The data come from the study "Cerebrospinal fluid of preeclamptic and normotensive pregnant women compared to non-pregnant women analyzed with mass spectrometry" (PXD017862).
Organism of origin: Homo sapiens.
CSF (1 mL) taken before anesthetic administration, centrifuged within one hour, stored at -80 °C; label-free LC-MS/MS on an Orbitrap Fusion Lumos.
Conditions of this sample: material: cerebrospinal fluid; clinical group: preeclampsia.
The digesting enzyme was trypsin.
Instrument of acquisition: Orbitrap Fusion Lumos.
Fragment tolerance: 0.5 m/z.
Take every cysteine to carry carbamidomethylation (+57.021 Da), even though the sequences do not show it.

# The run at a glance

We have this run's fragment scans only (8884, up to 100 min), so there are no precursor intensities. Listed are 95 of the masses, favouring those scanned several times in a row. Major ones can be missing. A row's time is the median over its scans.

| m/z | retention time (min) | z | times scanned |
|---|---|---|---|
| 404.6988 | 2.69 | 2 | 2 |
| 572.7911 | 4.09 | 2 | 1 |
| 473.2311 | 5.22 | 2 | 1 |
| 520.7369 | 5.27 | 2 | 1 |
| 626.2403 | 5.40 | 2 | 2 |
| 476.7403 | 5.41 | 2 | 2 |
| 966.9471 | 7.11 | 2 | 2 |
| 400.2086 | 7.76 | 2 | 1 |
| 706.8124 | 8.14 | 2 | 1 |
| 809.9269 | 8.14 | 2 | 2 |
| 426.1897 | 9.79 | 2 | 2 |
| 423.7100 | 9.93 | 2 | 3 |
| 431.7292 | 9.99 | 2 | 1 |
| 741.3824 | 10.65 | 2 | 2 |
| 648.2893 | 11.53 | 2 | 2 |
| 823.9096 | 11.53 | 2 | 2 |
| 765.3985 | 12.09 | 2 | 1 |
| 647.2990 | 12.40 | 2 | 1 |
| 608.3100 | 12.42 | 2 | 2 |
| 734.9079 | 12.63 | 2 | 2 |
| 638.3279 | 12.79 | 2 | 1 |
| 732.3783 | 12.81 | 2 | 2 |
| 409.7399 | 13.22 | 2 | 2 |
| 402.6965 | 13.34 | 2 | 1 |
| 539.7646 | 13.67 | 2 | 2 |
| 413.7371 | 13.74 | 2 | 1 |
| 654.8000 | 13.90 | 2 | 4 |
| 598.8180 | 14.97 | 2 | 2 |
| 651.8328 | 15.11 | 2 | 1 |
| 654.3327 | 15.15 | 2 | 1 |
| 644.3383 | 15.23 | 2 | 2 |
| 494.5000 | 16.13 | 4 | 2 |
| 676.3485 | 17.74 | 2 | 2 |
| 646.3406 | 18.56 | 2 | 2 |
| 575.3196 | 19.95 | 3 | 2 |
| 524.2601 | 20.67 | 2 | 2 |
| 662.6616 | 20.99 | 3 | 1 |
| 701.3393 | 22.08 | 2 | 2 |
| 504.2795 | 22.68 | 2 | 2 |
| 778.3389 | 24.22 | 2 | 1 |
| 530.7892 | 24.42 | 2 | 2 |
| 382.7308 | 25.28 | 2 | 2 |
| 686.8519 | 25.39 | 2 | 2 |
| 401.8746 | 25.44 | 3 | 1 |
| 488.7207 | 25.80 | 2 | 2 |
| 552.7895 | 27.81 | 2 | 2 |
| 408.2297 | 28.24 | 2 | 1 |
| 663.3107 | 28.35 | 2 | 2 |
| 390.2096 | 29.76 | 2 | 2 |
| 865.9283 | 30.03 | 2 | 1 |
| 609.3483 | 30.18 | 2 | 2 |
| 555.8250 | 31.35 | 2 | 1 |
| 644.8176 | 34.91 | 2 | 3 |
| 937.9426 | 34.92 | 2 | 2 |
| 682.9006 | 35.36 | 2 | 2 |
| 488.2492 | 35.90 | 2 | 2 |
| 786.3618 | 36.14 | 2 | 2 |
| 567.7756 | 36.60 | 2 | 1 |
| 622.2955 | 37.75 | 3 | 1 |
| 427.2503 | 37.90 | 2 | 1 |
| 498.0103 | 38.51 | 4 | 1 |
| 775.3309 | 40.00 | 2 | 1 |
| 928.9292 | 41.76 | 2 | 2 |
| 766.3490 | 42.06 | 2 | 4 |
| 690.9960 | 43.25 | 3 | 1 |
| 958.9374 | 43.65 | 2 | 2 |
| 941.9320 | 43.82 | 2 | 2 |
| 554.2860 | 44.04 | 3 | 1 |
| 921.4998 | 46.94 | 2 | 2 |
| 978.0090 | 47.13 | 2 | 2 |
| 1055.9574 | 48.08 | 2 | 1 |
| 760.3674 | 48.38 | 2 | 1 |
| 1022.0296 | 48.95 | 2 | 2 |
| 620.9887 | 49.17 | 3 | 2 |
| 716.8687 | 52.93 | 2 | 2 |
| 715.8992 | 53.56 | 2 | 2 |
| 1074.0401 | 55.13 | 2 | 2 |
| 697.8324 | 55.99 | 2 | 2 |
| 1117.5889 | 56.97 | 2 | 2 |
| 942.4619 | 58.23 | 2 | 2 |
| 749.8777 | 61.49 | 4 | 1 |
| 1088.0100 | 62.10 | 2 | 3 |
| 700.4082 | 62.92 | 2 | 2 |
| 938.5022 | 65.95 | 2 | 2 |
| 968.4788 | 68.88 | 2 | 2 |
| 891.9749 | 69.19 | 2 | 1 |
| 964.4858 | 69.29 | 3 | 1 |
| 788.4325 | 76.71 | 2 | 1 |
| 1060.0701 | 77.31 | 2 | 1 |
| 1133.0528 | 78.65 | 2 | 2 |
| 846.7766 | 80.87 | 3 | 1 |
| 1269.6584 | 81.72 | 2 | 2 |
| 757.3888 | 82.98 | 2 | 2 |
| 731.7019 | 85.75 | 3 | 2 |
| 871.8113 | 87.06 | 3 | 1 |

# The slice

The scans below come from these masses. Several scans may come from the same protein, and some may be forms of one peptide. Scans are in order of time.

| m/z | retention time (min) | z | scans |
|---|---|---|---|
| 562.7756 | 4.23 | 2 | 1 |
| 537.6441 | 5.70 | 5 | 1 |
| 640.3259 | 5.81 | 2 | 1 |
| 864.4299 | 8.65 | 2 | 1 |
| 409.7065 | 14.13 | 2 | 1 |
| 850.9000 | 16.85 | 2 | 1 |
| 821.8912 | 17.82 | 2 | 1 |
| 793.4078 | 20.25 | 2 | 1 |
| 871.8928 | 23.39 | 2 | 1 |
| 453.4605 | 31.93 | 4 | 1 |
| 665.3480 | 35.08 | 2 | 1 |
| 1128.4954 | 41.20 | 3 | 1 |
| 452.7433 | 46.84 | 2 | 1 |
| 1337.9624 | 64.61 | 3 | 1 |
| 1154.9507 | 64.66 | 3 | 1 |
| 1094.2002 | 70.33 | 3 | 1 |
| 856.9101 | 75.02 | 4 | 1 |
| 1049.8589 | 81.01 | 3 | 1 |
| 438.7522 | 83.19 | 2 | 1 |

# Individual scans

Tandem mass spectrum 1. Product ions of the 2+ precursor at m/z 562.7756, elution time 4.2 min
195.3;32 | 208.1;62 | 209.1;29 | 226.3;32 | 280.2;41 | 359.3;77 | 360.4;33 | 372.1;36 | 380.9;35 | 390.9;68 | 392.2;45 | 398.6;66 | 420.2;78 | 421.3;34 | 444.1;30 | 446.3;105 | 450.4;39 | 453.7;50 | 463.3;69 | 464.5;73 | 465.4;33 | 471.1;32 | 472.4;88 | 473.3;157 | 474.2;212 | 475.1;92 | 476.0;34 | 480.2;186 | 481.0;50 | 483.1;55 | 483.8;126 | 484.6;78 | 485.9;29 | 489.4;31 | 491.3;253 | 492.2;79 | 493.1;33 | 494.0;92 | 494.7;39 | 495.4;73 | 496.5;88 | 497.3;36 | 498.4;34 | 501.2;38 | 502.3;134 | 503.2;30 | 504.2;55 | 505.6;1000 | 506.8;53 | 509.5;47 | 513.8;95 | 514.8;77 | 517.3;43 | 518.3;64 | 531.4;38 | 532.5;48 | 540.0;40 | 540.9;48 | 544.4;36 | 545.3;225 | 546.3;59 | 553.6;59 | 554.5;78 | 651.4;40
Peak labels: y3 +SPR (359.3), y4 +D (474.2), y9++ (505.6), b6 (651.4), y9-H2O++ (496.5), b2-H2O (195.3), y4 isotope (475.1)
Rank 1: DPQGRPDSPR
Probability correct: 0.95
Next best: none
Source protein: Metabotropic glycine receptor (GPR158, Q5T848)

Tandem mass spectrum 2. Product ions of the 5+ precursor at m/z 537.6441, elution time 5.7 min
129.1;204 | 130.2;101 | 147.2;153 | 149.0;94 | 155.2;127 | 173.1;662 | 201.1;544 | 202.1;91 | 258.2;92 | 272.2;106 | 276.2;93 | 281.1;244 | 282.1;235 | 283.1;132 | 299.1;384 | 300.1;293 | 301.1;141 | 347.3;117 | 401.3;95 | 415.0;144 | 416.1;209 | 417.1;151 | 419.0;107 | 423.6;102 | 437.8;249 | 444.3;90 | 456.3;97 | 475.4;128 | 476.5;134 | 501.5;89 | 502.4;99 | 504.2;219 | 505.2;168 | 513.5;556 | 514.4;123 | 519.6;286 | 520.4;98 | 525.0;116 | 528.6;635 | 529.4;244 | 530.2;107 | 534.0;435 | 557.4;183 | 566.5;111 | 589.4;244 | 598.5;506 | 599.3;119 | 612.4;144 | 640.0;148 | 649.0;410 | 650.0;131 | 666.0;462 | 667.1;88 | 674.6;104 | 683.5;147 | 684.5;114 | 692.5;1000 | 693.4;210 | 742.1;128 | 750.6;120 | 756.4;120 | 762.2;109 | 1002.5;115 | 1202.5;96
Peak labels: y1 +K (147.2), y2 +E (276.2), y3 +A (347.3), y4 +K (475.4), y5 +H (612.4), y7++ +SH (419.0), y8++ +D (476.5), y10++ +ED (598.5), y11++ +T (649.0), y12++ +S (692.5), y13++ +V (742.1), y20+++ (762.2), b2 +AE (201.1), b3 +A (272.2), b4 +E (401.3), b10++ (566.5), b11 +A (1202.5), y1-H2O (129.1), y2-H2O (258.2), a2 (173.1)
Rank 1: AEAEENEKETAVSTEDDSHHKAEK
Probability correct: 0.99
Next best: none
Source protein: SPARC-like protein 1 (SPARCL1, Q14515)

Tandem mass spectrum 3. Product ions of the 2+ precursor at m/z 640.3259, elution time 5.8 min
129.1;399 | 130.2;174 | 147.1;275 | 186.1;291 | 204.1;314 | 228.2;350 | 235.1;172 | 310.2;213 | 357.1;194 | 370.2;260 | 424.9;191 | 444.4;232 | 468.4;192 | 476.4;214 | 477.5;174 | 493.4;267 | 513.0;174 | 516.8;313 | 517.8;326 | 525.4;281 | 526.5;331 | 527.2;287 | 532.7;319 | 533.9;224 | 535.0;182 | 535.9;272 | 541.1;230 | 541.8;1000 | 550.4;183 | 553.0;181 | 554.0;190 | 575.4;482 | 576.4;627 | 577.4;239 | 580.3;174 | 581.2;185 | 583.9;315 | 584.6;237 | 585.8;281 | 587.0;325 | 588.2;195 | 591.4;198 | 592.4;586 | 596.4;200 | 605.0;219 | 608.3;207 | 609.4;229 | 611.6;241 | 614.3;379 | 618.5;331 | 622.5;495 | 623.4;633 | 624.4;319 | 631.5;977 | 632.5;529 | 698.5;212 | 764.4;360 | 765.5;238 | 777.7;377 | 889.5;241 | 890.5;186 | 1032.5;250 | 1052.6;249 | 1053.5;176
Peak labels: y1 +K (147.1), y2 +Y (310.2), y4 +HQ (575.4), y7 +GKE (889.5), y8 +Y (1052.6), y9++ +N (583.9), b2 +LN (228.2), b5 +YGK (576.4), y1-H2O (129.1), parent-H2O++ (631.5), b5 isotope (577.4), y8 isotope (1053.5)
Rank 1: LNYGKEHQYK
Probability correct: 0.99
Next best: none
Source protein: Calsyntenin-1 (CLSTN1, O94985)

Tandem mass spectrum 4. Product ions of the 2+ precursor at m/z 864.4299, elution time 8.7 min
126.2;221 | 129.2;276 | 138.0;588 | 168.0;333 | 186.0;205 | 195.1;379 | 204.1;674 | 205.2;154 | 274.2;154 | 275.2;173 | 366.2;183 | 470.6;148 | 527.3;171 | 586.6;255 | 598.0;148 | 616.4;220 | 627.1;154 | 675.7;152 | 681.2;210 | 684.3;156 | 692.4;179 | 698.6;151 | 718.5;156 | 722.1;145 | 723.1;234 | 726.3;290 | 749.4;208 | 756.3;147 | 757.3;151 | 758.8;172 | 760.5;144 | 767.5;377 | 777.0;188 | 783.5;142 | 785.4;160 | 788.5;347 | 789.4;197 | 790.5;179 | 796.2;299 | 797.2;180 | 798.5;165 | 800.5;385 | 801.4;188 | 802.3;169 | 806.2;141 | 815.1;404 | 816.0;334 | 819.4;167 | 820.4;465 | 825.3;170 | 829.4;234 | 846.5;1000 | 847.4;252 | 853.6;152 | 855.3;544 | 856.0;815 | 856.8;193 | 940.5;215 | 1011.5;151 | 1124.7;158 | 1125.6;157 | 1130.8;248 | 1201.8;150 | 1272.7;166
Peak labels: y2 +KK (275.2), y7 (788.5), y11 (1201.8), y12 +A (1272.7), y14++ +TC (767.5), y15++ +G (796.2), b2 +HG (195.1), b5 +TCA (527.3), b7 +AQ (726.3), b8 +V (825.3), b9 +D (940.5), b10 +A (1011.5), y1-H2O (129.2), parent-H2O++ (855.3), y7 isotope (789.4)
Rank 1: HGTCAAQVDALNSQKK
Probability correct: 0.99
Next best: none
Source protein: Ribonuclease T2 (RNASET2, O00584)

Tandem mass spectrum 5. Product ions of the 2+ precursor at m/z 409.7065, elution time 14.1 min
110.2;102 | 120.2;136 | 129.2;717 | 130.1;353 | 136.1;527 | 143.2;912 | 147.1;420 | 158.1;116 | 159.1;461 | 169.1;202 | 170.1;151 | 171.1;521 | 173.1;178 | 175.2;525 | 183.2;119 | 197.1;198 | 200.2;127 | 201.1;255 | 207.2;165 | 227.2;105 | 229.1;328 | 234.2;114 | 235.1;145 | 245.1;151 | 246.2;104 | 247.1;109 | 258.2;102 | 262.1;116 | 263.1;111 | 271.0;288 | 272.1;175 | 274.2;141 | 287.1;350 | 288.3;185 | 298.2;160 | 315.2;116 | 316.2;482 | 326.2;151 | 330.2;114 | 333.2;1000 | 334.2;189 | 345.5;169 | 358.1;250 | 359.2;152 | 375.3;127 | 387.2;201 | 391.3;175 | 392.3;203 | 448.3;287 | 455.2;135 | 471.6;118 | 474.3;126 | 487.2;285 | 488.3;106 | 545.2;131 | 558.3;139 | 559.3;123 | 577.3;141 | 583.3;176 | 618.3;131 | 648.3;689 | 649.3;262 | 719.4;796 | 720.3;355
Peak labels: none
Rank 1: not identified

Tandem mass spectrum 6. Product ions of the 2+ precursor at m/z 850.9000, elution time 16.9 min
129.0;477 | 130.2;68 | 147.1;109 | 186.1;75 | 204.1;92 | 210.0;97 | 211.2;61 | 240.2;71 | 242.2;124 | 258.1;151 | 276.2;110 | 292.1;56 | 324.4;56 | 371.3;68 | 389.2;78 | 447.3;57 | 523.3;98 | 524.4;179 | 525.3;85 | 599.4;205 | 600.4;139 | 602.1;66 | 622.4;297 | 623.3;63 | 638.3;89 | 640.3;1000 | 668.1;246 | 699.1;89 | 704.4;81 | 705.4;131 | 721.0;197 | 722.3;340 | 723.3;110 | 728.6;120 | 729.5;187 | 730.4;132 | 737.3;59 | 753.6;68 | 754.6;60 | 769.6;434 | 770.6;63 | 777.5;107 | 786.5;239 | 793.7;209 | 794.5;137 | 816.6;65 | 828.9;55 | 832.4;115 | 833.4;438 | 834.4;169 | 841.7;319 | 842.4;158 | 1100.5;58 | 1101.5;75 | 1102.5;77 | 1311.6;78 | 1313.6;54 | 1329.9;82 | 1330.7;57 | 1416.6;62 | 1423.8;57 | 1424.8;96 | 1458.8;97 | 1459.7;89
Peak labels: y2 +TR (276.2), y6 (705.4), y12 (1458.8), b7 (833.4), y2-H2O (258.1), y12-H2O++ (721.0), parent-H2O++ (841.7), b7 isotope (834.4), y12 isotope (1459.7)
Rank 1: KNM[+15.9949]IENSYLSDNTR
Probability correct: 0.99
Next best: none
Source protein: Rho GTPase-activating protein 5 (ARHGAP5, Q13017)

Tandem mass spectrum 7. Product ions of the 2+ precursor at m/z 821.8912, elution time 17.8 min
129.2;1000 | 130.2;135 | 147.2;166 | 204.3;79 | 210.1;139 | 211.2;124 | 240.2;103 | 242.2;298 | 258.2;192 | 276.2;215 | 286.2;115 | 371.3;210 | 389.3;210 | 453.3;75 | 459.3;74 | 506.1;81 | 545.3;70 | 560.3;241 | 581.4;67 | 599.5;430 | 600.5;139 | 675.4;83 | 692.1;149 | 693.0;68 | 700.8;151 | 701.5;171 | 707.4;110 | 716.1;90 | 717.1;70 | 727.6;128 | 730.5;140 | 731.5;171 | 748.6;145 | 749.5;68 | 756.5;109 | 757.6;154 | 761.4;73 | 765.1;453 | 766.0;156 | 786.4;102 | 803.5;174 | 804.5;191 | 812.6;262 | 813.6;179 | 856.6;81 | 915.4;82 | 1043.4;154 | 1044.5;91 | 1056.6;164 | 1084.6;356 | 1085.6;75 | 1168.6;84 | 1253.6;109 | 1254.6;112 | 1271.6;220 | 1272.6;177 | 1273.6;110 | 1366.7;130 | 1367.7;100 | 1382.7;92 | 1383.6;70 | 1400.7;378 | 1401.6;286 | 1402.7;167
Peak labels: none
Rank 1: no confident match

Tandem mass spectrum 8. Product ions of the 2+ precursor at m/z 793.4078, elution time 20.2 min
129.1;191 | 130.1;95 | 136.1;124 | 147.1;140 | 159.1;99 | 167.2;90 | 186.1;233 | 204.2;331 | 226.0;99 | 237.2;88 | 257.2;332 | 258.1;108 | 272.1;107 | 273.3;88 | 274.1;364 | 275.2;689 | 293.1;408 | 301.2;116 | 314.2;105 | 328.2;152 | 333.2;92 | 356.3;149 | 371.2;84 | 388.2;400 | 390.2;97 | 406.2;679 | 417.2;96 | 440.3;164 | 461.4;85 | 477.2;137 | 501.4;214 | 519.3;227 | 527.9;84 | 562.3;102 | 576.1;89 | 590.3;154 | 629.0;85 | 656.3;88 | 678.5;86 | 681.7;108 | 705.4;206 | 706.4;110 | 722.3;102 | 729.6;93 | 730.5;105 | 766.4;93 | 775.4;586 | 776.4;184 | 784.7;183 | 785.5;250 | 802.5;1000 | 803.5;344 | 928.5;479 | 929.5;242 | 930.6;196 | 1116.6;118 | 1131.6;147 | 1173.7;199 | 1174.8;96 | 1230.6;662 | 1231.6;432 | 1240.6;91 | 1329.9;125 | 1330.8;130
Peak labels: y2 +PR (272.1), y4 +PA (440.3), y7 +PPA (705.4), y8 +P (802.5), y9 +Q (930.6), y11 +GE (1116.6), y12 +G (1173.7), y13 +G (1230.6), y14 +V (1329.9), b3 +GGA (186.1), b4 +A (257.2), b5 +V (356.3), b9 (656.3), y6-H2O (590.3), b10-H2O (766.4), a5 (328.2), parent-H2O++ (784.7), y7 isotope (706.4), y8 isotope (803.5), y12 isotope (1174.8), y13 isotope (1231.6), y14 isotope (1330.8)
Rank 1: GGAAVGGGEQPPPAPAPR
Probability correct: 0.99
Next best: none
Source protein: Xylosyltransferase 1 (XYLT1, Q86Y38)

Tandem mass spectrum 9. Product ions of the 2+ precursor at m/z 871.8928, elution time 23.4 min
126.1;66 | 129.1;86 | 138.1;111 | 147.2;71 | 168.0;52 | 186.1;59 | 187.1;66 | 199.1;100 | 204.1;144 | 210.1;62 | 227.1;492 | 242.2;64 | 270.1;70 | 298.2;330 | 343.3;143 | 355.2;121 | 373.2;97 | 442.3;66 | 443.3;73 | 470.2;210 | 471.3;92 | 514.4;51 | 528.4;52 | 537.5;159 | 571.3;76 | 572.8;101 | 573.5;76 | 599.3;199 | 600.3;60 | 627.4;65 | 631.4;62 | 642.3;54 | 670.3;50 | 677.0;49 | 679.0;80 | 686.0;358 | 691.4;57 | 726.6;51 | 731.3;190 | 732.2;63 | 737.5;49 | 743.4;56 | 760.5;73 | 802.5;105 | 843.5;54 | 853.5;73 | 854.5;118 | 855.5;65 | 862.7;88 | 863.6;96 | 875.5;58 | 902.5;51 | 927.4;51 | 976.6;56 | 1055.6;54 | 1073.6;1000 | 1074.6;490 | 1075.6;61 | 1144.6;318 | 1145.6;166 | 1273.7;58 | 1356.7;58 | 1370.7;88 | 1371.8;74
Peak labels: y4 (599.3), y8 (1073.6), y8++ (537.5), b4 (443.3), b5 +A (514.4), b7 +VG (670.3), b11 (1144.6), y8-H2O (1055.6), b3-NH3 (355.2), b9-NH3 (927.4), parent-H2O++ (862.7), y4 isotope (600.3), y8 isotope (1074.6), b11 isotope (1145.6)
Rank 1: QNEAAVGNCAEHMRR
Probability correct: 0.80
Next best: none
Source protein: Coiled-coil-helix-coiled-coil-helix domain-containing protein 5 (CHCHD5, Q9BSY4), if the peptide is right

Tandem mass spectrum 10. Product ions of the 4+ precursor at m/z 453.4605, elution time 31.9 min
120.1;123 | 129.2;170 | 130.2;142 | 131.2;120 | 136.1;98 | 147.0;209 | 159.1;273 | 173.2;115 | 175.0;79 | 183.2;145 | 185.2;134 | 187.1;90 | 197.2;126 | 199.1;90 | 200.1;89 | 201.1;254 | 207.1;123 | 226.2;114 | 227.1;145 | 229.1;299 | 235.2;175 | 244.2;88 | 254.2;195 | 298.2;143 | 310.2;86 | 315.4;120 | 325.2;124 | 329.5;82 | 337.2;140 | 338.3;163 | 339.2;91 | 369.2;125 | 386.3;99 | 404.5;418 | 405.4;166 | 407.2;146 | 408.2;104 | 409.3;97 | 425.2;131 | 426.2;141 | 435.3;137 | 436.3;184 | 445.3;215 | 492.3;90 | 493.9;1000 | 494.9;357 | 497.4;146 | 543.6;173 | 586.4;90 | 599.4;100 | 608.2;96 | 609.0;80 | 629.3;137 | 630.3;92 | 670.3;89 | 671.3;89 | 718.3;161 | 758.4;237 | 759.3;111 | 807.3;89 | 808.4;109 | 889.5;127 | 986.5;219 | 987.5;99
Peak labels: y1 +K (147.0), y7 (671.3), b5 (608.2), y2-NH3 (229.1), b4 or y9++ (493.9), immonium F (120.1)
Rank 1: MFSQNDTRCAGPEAVK
Probability correct: 0.90
Next best: none
Source protein: Leucine-rich alpha-2-glycoprotein (LRG1, P02750)

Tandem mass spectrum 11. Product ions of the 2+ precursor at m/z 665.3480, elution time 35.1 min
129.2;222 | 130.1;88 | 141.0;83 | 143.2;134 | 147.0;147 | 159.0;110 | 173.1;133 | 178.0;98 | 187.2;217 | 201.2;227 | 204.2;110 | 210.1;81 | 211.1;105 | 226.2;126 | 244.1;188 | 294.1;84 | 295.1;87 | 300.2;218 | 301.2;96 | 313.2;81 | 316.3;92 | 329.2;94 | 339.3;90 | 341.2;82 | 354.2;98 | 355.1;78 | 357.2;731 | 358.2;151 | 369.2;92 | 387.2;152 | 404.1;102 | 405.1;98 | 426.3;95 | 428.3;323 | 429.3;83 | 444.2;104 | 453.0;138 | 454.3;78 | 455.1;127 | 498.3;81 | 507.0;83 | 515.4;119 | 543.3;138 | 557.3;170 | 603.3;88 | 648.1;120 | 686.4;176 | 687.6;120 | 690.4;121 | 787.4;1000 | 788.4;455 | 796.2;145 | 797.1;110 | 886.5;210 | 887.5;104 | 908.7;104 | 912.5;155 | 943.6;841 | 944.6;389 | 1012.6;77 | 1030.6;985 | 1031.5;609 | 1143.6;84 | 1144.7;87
Peak labels: y1 +K (147.0), y2 +G (204.2), y6++ (387.2), y8 +QE (1030.6), b2 +EA (201.2), b3 +V (300.2), b4 +Q (428.3), b5 +E (557.3), b6 +E (686.4), y2-NH3 (187.2), y8-H2O (1012.6), a2 (173.1), b4 isotope (429.3), y8 isotope (1031.5)
Rank 1: EAVQEERQRGK
Probability correct: 0.99
Next best: none
Source protein: Retinoic acid receptor RXR-beta (RXRB, P28702) (or a close relative)

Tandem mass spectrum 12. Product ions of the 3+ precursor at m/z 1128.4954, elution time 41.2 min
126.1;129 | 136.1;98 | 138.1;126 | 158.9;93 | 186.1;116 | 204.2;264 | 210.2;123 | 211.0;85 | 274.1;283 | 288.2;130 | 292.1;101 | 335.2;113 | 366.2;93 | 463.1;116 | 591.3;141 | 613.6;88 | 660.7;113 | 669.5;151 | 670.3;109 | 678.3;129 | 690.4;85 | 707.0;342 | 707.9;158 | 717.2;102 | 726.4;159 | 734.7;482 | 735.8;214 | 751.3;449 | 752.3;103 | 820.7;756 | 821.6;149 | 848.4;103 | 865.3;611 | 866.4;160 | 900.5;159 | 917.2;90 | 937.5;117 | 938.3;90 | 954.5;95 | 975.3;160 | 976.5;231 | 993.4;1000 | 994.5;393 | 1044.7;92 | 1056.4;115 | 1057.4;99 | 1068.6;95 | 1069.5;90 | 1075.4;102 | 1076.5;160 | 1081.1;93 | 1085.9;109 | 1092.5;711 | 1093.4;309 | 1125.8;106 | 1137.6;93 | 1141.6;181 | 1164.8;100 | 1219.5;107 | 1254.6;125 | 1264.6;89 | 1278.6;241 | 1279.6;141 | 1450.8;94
Peak labels: y2 +CR (335.2), y3 +Q (463.1), y4 +Q (591.3), y5 +C (751.3), y6 +N (865.3), y7 +Q (993.4), y8 +V (1092.5), y9 +W (1278.6), y10++ +T (690.4), b3 +LSS (288.2), b8 (954.5), b9 +N (1068.6), b11 +GE (1254.6), b12++ +T (678.3), b13++ +L (734.7), b16++ +YNS (917.2), y7-H2O (975.3), b8-NH3 (937.5), b19-H2O++ (1044.7), b20-H2O++ (1137.6), immonium Y (136.1), y5 isotope (752.3), y6 isotope (866.4), b8-NH3 isotope (938.3), y7 isotope (994.5), y8 isotope (1093.4)
Rank 1: LSSQCLHQNGETLYNSGDTWVQNCQQCR
Probability correct: 0.99
Next best: none
Source protein: Protein kinase C-binding protein NELL2 (NELL2, Q99435)

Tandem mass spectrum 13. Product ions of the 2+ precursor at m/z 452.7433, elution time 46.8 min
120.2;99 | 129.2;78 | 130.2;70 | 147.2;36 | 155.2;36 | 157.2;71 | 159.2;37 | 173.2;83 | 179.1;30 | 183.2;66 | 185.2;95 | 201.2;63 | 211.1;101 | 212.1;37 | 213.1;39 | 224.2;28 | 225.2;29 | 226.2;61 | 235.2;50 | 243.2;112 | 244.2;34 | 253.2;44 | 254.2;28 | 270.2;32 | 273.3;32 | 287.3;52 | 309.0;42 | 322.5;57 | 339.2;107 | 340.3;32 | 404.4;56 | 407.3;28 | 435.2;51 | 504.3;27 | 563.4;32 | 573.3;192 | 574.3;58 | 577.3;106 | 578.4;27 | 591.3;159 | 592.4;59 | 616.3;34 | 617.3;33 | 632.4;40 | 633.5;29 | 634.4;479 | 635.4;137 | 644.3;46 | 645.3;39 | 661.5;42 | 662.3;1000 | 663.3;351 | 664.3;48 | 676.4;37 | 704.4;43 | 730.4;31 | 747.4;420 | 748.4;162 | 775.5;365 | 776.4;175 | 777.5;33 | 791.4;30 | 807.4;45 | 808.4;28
Peak labels: none
Rank 1: unassigned

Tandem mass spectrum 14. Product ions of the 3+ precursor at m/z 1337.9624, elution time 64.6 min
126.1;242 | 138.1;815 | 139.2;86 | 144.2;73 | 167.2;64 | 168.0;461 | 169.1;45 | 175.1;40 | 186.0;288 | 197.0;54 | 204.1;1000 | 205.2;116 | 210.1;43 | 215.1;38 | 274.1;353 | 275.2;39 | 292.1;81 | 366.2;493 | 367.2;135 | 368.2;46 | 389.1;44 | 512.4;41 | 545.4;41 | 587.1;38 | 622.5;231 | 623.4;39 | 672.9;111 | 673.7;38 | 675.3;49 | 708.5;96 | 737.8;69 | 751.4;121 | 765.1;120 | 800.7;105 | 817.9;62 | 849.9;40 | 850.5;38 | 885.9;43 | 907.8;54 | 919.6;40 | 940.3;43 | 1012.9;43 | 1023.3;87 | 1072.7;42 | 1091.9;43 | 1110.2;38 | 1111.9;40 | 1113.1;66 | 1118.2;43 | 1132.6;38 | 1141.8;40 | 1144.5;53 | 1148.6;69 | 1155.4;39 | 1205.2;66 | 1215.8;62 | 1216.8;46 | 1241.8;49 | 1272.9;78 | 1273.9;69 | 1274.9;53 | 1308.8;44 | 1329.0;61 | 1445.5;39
Peak labels: y1 +R (175.1), y10++ (545.4), y12++ +PG (622.5), y13++ +T (672.9), y14++ +A (708.5), y15++ +L (765.1), y16++ +A (800.7), y17++ +V (849.9), y26++ (1272.9), b8 (940.3), b6-H2O (675.3), b22-H2O++ (1148.6)
Rank 1: LEEGTYSCLATNELGSAESSVDVALATPGEGGEDTLGRR
Probability correct: 0.90
Next best: none
Source protein: Immunoglobulin superfamily containing leucine-rich repeat protein (ISLR, O14498)

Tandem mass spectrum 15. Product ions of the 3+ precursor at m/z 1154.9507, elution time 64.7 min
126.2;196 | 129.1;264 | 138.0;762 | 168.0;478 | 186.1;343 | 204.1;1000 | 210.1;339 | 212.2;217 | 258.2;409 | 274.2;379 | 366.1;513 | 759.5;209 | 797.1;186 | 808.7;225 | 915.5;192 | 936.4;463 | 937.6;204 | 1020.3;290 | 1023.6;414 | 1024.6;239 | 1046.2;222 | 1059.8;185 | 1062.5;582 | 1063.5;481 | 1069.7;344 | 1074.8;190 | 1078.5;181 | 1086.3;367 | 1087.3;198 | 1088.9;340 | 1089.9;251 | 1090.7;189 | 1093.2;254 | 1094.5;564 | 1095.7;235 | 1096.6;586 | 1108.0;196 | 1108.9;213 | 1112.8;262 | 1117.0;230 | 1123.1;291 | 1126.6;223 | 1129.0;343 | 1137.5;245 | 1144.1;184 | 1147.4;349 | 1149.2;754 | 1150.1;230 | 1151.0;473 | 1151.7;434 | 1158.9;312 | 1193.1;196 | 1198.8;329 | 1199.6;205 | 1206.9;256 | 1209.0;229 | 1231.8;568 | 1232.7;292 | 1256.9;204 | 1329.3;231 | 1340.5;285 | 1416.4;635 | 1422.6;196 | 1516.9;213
Peak labels: y8 (936.4), y9 +S (1023.6), y10 +A (1094.5), y11 +H (1231.8), y13 +WV (1516.9), y20++ (1158.9), y23++ +IEV (1329.3), y24++ +W (1422.6), b2 +EK (258.2), b10 (1147.4), b19++ (1117.0), b16-H2O++ (915.5), parent-H2O+++ (1149.2), y8 isotope (937.6), y9 isotope (1024.6), y10 isotope (1095.7), y11 isotope (1232.7)
Rank 1: EKAGFSWIEVTFKNPLVWVHASPEHVVVTR
Probability correct: 0.90
Next best: none
Source protein: Inter-alpha-trypsin inhibitor heavy chain H4 (ITIH4, Q14624)

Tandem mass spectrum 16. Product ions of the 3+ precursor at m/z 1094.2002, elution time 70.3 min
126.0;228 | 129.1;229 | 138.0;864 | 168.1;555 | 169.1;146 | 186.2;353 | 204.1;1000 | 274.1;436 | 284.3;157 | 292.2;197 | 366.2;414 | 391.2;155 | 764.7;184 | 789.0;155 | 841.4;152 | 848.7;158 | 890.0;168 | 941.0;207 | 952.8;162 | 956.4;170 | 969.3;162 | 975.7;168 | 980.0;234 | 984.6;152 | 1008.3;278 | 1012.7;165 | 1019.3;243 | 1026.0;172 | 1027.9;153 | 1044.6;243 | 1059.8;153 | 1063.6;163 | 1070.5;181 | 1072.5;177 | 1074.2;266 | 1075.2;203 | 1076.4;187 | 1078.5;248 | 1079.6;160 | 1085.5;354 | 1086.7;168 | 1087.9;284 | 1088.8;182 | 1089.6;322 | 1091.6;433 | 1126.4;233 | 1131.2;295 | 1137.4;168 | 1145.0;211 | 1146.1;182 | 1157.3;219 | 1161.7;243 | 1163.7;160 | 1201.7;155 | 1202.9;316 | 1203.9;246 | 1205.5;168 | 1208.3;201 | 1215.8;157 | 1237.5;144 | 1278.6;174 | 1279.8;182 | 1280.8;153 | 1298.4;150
Peak labels: y2 +GK (204.1), y3++ +A (138.0), y20++ (841.4), y27+++ (764.7), y1-H2O (129.1), y2-H2O (186.2), b5-H2O (366.2)
Rank 1: GDGGPPGM[+15.9949]TGFPGAAGRTGPPGPSGISGPPGPPGPAGK
Probability correct: 0.85
Next best: none
Source protein: Collagen alpha-2(I) chain (COL1A2, P08123)

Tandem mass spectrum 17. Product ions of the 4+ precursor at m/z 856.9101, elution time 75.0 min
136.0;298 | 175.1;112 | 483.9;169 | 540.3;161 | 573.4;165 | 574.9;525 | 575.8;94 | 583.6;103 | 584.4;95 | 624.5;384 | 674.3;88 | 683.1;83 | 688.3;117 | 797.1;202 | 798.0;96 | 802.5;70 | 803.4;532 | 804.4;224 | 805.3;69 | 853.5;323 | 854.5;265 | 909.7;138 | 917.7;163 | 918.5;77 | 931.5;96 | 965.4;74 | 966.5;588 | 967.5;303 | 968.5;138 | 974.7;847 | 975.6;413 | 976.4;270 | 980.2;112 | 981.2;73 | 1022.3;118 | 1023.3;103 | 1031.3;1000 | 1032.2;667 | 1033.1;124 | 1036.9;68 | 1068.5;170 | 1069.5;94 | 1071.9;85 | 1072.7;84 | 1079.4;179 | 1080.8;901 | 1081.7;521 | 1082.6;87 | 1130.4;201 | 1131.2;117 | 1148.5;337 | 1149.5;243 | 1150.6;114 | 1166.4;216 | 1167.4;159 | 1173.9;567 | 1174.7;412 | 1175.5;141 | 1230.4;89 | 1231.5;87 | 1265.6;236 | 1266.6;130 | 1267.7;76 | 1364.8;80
Peak labels: y1 +R (175.1), y8 (674.3), y15 (1364.8), y15++ (683.1), y26++ (1173.9), y27++ +L (1230.4), b11 (966.5), b11++ (483.9), b12 +L (1079.4), b20++ (917.7), b23++ +LGG (1031.3), b11 isotope (967.5)
Rank 1: GTVDPPSSAGPLETSSGPPVLGGNSNSNSSGGAGTVGR
Probability correct: 0.45
Next best: none
Source protein: SH2B adapter protein 1 (SH2B1, Q9NRF2), if the peptide is right

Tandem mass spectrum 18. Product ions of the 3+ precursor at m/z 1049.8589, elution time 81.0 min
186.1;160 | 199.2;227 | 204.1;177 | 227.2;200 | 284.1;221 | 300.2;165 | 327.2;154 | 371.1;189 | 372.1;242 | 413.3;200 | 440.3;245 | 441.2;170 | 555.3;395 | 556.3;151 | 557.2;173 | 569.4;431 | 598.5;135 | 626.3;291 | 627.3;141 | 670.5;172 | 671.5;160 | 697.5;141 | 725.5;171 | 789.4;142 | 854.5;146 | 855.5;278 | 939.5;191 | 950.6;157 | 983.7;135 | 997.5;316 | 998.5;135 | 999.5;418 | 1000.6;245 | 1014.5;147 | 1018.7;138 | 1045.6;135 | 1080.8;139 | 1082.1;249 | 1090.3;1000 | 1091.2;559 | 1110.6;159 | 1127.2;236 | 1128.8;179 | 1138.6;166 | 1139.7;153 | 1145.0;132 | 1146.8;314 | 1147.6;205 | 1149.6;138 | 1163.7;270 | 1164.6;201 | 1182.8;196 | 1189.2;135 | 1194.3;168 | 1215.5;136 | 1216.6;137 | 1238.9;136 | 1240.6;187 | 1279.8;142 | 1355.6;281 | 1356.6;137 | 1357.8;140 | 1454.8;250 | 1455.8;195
Peak labels: y9 (999.5), y11 +LQ (1240.6), y12 +D (1355.6), y13 +V (1454.8), y20++ (1090.3), y21++ +I (1146.8), b2 +LI (227.2), b4 +AD (413.3), b6 +AW (670.5), b8 +NA (855.5), y10-NH3 (1110.6), a2 (199.2), b9-H2O or y26+++ (950.6), y9 isotope (1000.6), y12 isotope (1356.6), y13 isotope (1455.8)
Rank 1: LIADAWNAIPDNLDAVVDLQGGGHSYFFK isolated at M+1
Probability correct: 0.90
Next best: none
Source protein: 72 kDa type IV collagenase (MMP2, P08253)

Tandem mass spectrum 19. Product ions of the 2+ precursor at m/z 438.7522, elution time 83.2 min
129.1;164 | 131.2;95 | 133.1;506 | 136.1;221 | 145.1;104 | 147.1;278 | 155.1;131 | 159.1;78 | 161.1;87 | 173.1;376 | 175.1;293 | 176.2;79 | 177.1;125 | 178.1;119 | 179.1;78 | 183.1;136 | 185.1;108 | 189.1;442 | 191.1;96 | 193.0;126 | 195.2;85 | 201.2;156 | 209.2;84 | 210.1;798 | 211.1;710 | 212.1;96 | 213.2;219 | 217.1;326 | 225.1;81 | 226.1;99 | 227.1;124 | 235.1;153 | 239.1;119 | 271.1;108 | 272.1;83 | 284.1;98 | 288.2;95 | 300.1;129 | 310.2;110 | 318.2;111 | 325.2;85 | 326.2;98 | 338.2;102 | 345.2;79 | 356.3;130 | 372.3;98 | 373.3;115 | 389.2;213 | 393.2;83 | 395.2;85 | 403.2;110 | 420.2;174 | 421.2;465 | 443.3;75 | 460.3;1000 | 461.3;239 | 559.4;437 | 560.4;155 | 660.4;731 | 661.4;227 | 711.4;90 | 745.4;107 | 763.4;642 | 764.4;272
Peak labels: y1 +R (175.1), y2 +L (288.2), y3 +T (389.2), y4 +A (460.3), y5 +V (559.4), b3 +M[+15.9949]AV (318.2), y4-NH3 (443.3), b2-H2O (201.2), b3-H2O (300.1), a2 (191.1), y2-NH3 or y5-H2O++ (271.1), y4 isotope (461.3), y5 isotope (560.4)
Rank 1: M[+15.9949]AVVATLR
Probability correct: 0.85
Next best: ISVKMGNK (confidence 0.10)

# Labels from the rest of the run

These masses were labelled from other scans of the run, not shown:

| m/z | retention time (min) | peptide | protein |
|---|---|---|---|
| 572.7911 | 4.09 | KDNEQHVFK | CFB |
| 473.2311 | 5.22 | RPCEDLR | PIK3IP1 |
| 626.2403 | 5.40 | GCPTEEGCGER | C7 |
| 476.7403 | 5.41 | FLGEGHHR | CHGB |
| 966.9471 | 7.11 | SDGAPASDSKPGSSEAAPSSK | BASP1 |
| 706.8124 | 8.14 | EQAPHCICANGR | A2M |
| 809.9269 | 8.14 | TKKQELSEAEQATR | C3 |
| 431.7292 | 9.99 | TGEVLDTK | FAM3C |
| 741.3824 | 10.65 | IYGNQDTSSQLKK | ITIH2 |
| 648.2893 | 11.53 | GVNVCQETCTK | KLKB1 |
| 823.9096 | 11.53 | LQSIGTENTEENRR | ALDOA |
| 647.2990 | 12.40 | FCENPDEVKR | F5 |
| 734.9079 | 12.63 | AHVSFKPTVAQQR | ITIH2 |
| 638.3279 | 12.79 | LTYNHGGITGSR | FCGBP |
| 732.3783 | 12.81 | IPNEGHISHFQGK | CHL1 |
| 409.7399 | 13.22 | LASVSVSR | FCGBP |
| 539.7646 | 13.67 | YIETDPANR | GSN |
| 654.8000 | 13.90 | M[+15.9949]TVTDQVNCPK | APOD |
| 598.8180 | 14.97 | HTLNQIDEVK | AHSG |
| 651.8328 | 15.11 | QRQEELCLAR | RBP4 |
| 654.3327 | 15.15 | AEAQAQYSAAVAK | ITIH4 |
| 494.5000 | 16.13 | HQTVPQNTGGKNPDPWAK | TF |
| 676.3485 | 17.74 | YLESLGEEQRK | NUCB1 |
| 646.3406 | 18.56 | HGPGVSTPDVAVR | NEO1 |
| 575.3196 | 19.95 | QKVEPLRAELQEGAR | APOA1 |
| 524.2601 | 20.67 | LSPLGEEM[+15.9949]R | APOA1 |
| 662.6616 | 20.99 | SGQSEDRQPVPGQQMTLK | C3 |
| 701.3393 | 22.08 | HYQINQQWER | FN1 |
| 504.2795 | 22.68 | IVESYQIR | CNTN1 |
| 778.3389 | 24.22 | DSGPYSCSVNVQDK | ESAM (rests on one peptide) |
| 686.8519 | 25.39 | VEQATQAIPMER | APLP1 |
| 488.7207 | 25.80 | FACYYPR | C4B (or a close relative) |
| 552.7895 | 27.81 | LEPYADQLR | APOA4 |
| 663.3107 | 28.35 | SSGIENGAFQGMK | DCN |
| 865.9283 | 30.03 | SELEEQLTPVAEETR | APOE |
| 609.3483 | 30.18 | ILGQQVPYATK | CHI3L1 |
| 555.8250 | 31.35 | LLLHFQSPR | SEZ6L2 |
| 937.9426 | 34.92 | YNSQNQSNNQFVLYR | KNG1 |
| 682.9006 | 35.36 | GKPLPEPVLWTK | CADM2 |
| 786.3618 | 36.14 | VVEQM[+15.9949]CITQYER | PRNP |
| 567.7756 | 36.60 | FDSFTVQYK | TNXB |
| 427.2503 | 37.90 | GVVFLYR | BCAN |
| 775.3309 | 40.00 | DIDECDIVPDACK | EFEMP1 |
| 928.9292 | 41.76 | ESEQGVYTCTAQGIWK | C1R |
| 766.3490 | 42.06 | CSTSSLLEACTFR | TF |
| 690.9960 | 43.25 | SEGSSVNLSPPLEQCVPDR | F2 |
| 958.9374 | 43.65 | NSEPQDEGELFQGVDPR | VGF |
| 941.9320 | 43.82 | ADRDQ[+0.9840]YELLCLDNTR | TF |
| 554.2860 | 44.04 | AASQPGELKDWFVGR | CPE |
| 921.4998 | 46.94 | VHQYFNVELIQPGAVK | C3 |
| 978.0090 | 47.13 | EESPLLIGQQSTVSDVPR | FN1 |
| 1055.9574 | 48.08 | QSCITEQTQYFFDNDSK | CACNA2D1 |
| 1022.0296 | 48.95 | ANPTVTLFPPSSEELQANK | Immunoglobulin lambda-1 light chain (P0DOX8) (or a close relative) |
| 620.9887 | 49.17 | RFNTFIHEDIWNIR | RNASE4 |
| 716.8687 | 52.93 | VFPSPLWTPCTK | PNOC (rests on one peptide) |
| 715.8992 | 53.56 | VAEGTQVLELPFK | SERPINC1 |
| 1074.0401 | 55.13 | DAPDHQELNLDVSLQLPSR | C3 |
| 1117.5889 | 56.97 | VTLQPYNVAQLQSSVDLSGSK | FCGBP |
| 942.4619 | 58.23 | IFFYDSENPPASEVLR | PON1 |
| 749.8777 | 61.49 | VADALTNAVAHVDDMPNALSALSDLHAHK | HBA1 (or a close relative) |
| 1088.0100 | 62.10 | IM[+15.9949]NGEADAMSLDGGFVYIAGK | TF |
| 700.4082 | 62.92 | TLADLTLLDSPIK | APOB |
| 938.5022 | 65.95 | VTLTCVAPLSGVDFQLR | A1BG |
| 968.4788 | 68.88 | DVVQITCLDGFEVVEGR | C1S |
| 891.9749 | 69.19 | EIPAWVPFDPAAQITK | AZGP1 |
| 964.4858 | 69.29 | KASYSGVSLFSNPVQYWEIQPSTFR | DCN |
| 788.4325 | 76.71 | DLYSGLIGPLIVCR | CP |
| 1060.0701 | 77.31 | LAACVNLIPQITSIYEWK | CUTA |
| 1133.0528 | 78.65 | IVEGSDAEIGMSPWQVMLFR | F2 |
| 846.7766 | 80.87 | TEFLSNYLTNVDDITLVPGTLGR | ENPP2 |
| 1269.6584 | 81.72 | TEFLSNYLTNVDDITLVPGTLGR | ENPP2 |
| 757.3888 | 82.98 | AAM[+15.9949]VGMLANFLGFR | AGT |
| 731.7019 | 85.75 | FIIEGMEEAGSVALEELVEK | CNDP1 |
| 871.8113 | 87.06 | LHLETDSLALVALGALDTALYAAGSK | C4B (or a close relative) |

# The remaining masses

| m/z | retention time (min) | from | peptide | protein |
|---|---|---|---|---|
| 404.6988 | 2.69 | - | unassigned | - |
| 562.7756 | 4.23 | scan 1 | DPQGRPDSPR | GPR158 |
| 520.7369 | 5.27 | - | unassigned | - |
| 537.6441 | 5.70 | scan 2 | AEAEENEKETAVSTEDDSHHKAEK | SPARCL1 |
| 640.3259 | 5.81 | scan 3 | LNYGKEHQYK | CLSTN1 |
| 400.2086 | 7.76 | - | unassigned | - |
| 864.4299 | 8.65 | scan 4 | HGTCAAQVDALNSQKK | RNASET2 |
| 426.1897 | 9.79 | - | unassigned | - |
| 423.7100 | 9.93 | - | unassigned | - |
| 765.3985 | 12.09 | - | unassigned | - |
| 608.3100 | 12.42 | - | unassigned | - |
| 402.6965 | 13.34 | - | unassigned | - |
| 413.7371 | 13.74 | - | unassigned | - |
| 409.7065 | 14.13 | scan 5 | unassigned | - |
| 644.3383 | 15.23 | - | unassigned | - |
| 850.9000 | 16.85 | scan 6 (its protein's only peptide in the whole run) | KNM[+15.9949]IENSYLSDNTR | ARHGAP5 (rests on one peptide) |
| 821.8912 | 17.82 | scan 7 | unassigned | - |
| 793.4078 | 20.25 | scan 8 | GGAAVGGGEQPPPAPAPR | XYLT1 |
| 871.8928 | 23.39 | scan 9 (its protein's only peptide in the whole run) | QNEAAVGNCAEHMRR (uncertain) | CHCHD5, if the peptide is right (rests on one peptide) |
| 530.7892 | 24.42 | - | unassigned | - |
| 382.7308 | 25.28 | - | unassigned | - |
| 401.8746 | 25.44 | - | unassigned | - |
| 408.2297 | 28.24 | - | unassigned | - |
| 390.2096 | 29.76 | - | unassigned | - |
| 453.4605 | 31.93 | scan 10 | MFSQNDTRCAGPEAVK | LRG1 |
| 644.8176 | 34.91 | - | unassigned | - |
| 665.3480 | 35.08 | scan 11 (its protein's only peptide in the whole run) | EAVQEERQRGK | RXRB (or a close relative) (rests on one peptide) |
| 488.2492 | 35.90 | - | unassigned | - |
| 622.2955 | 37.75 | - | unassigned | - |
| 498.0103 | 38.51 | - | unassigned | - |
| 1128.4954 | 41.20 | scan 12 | LSSQCLHQNGETLYNSGDTWVQNCQQCR | NELL2 |
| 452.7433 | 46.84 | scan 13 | unassigned | - |
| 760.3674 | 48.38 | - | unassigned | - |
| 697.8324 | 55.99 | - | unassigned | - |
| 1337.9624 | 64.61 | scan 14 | LEEGTYSCLATNELGSAESSVDVALATPGEGGEDTLGRR | ISLR |
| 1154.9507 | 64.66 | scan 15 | EKAGFSWIEVTFKNPLVWVHASPEHVVVTR | ITIH4 |
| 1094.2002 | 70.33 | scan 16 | GDGGPPGM[+15.9949]TGFPGAAGRTGPPGPSGISGPPGPPGPAGK | COL1A2 |
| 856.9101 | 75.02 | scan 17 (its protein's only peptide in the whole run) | GTVDPPSSAGPLETSSGPPVLGGNSNSNSSGGAGTVGR (only a guess) | SH2B1, if the peptide is right (rests on one peptide) |
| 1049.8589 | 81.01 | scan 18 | LIADAWNAIPDNLDAVVDLQGGGHSYFFK isolated at M+1 | MMP2 |
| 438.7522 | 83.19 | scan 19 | M[+15.9949]AVVATLR | - |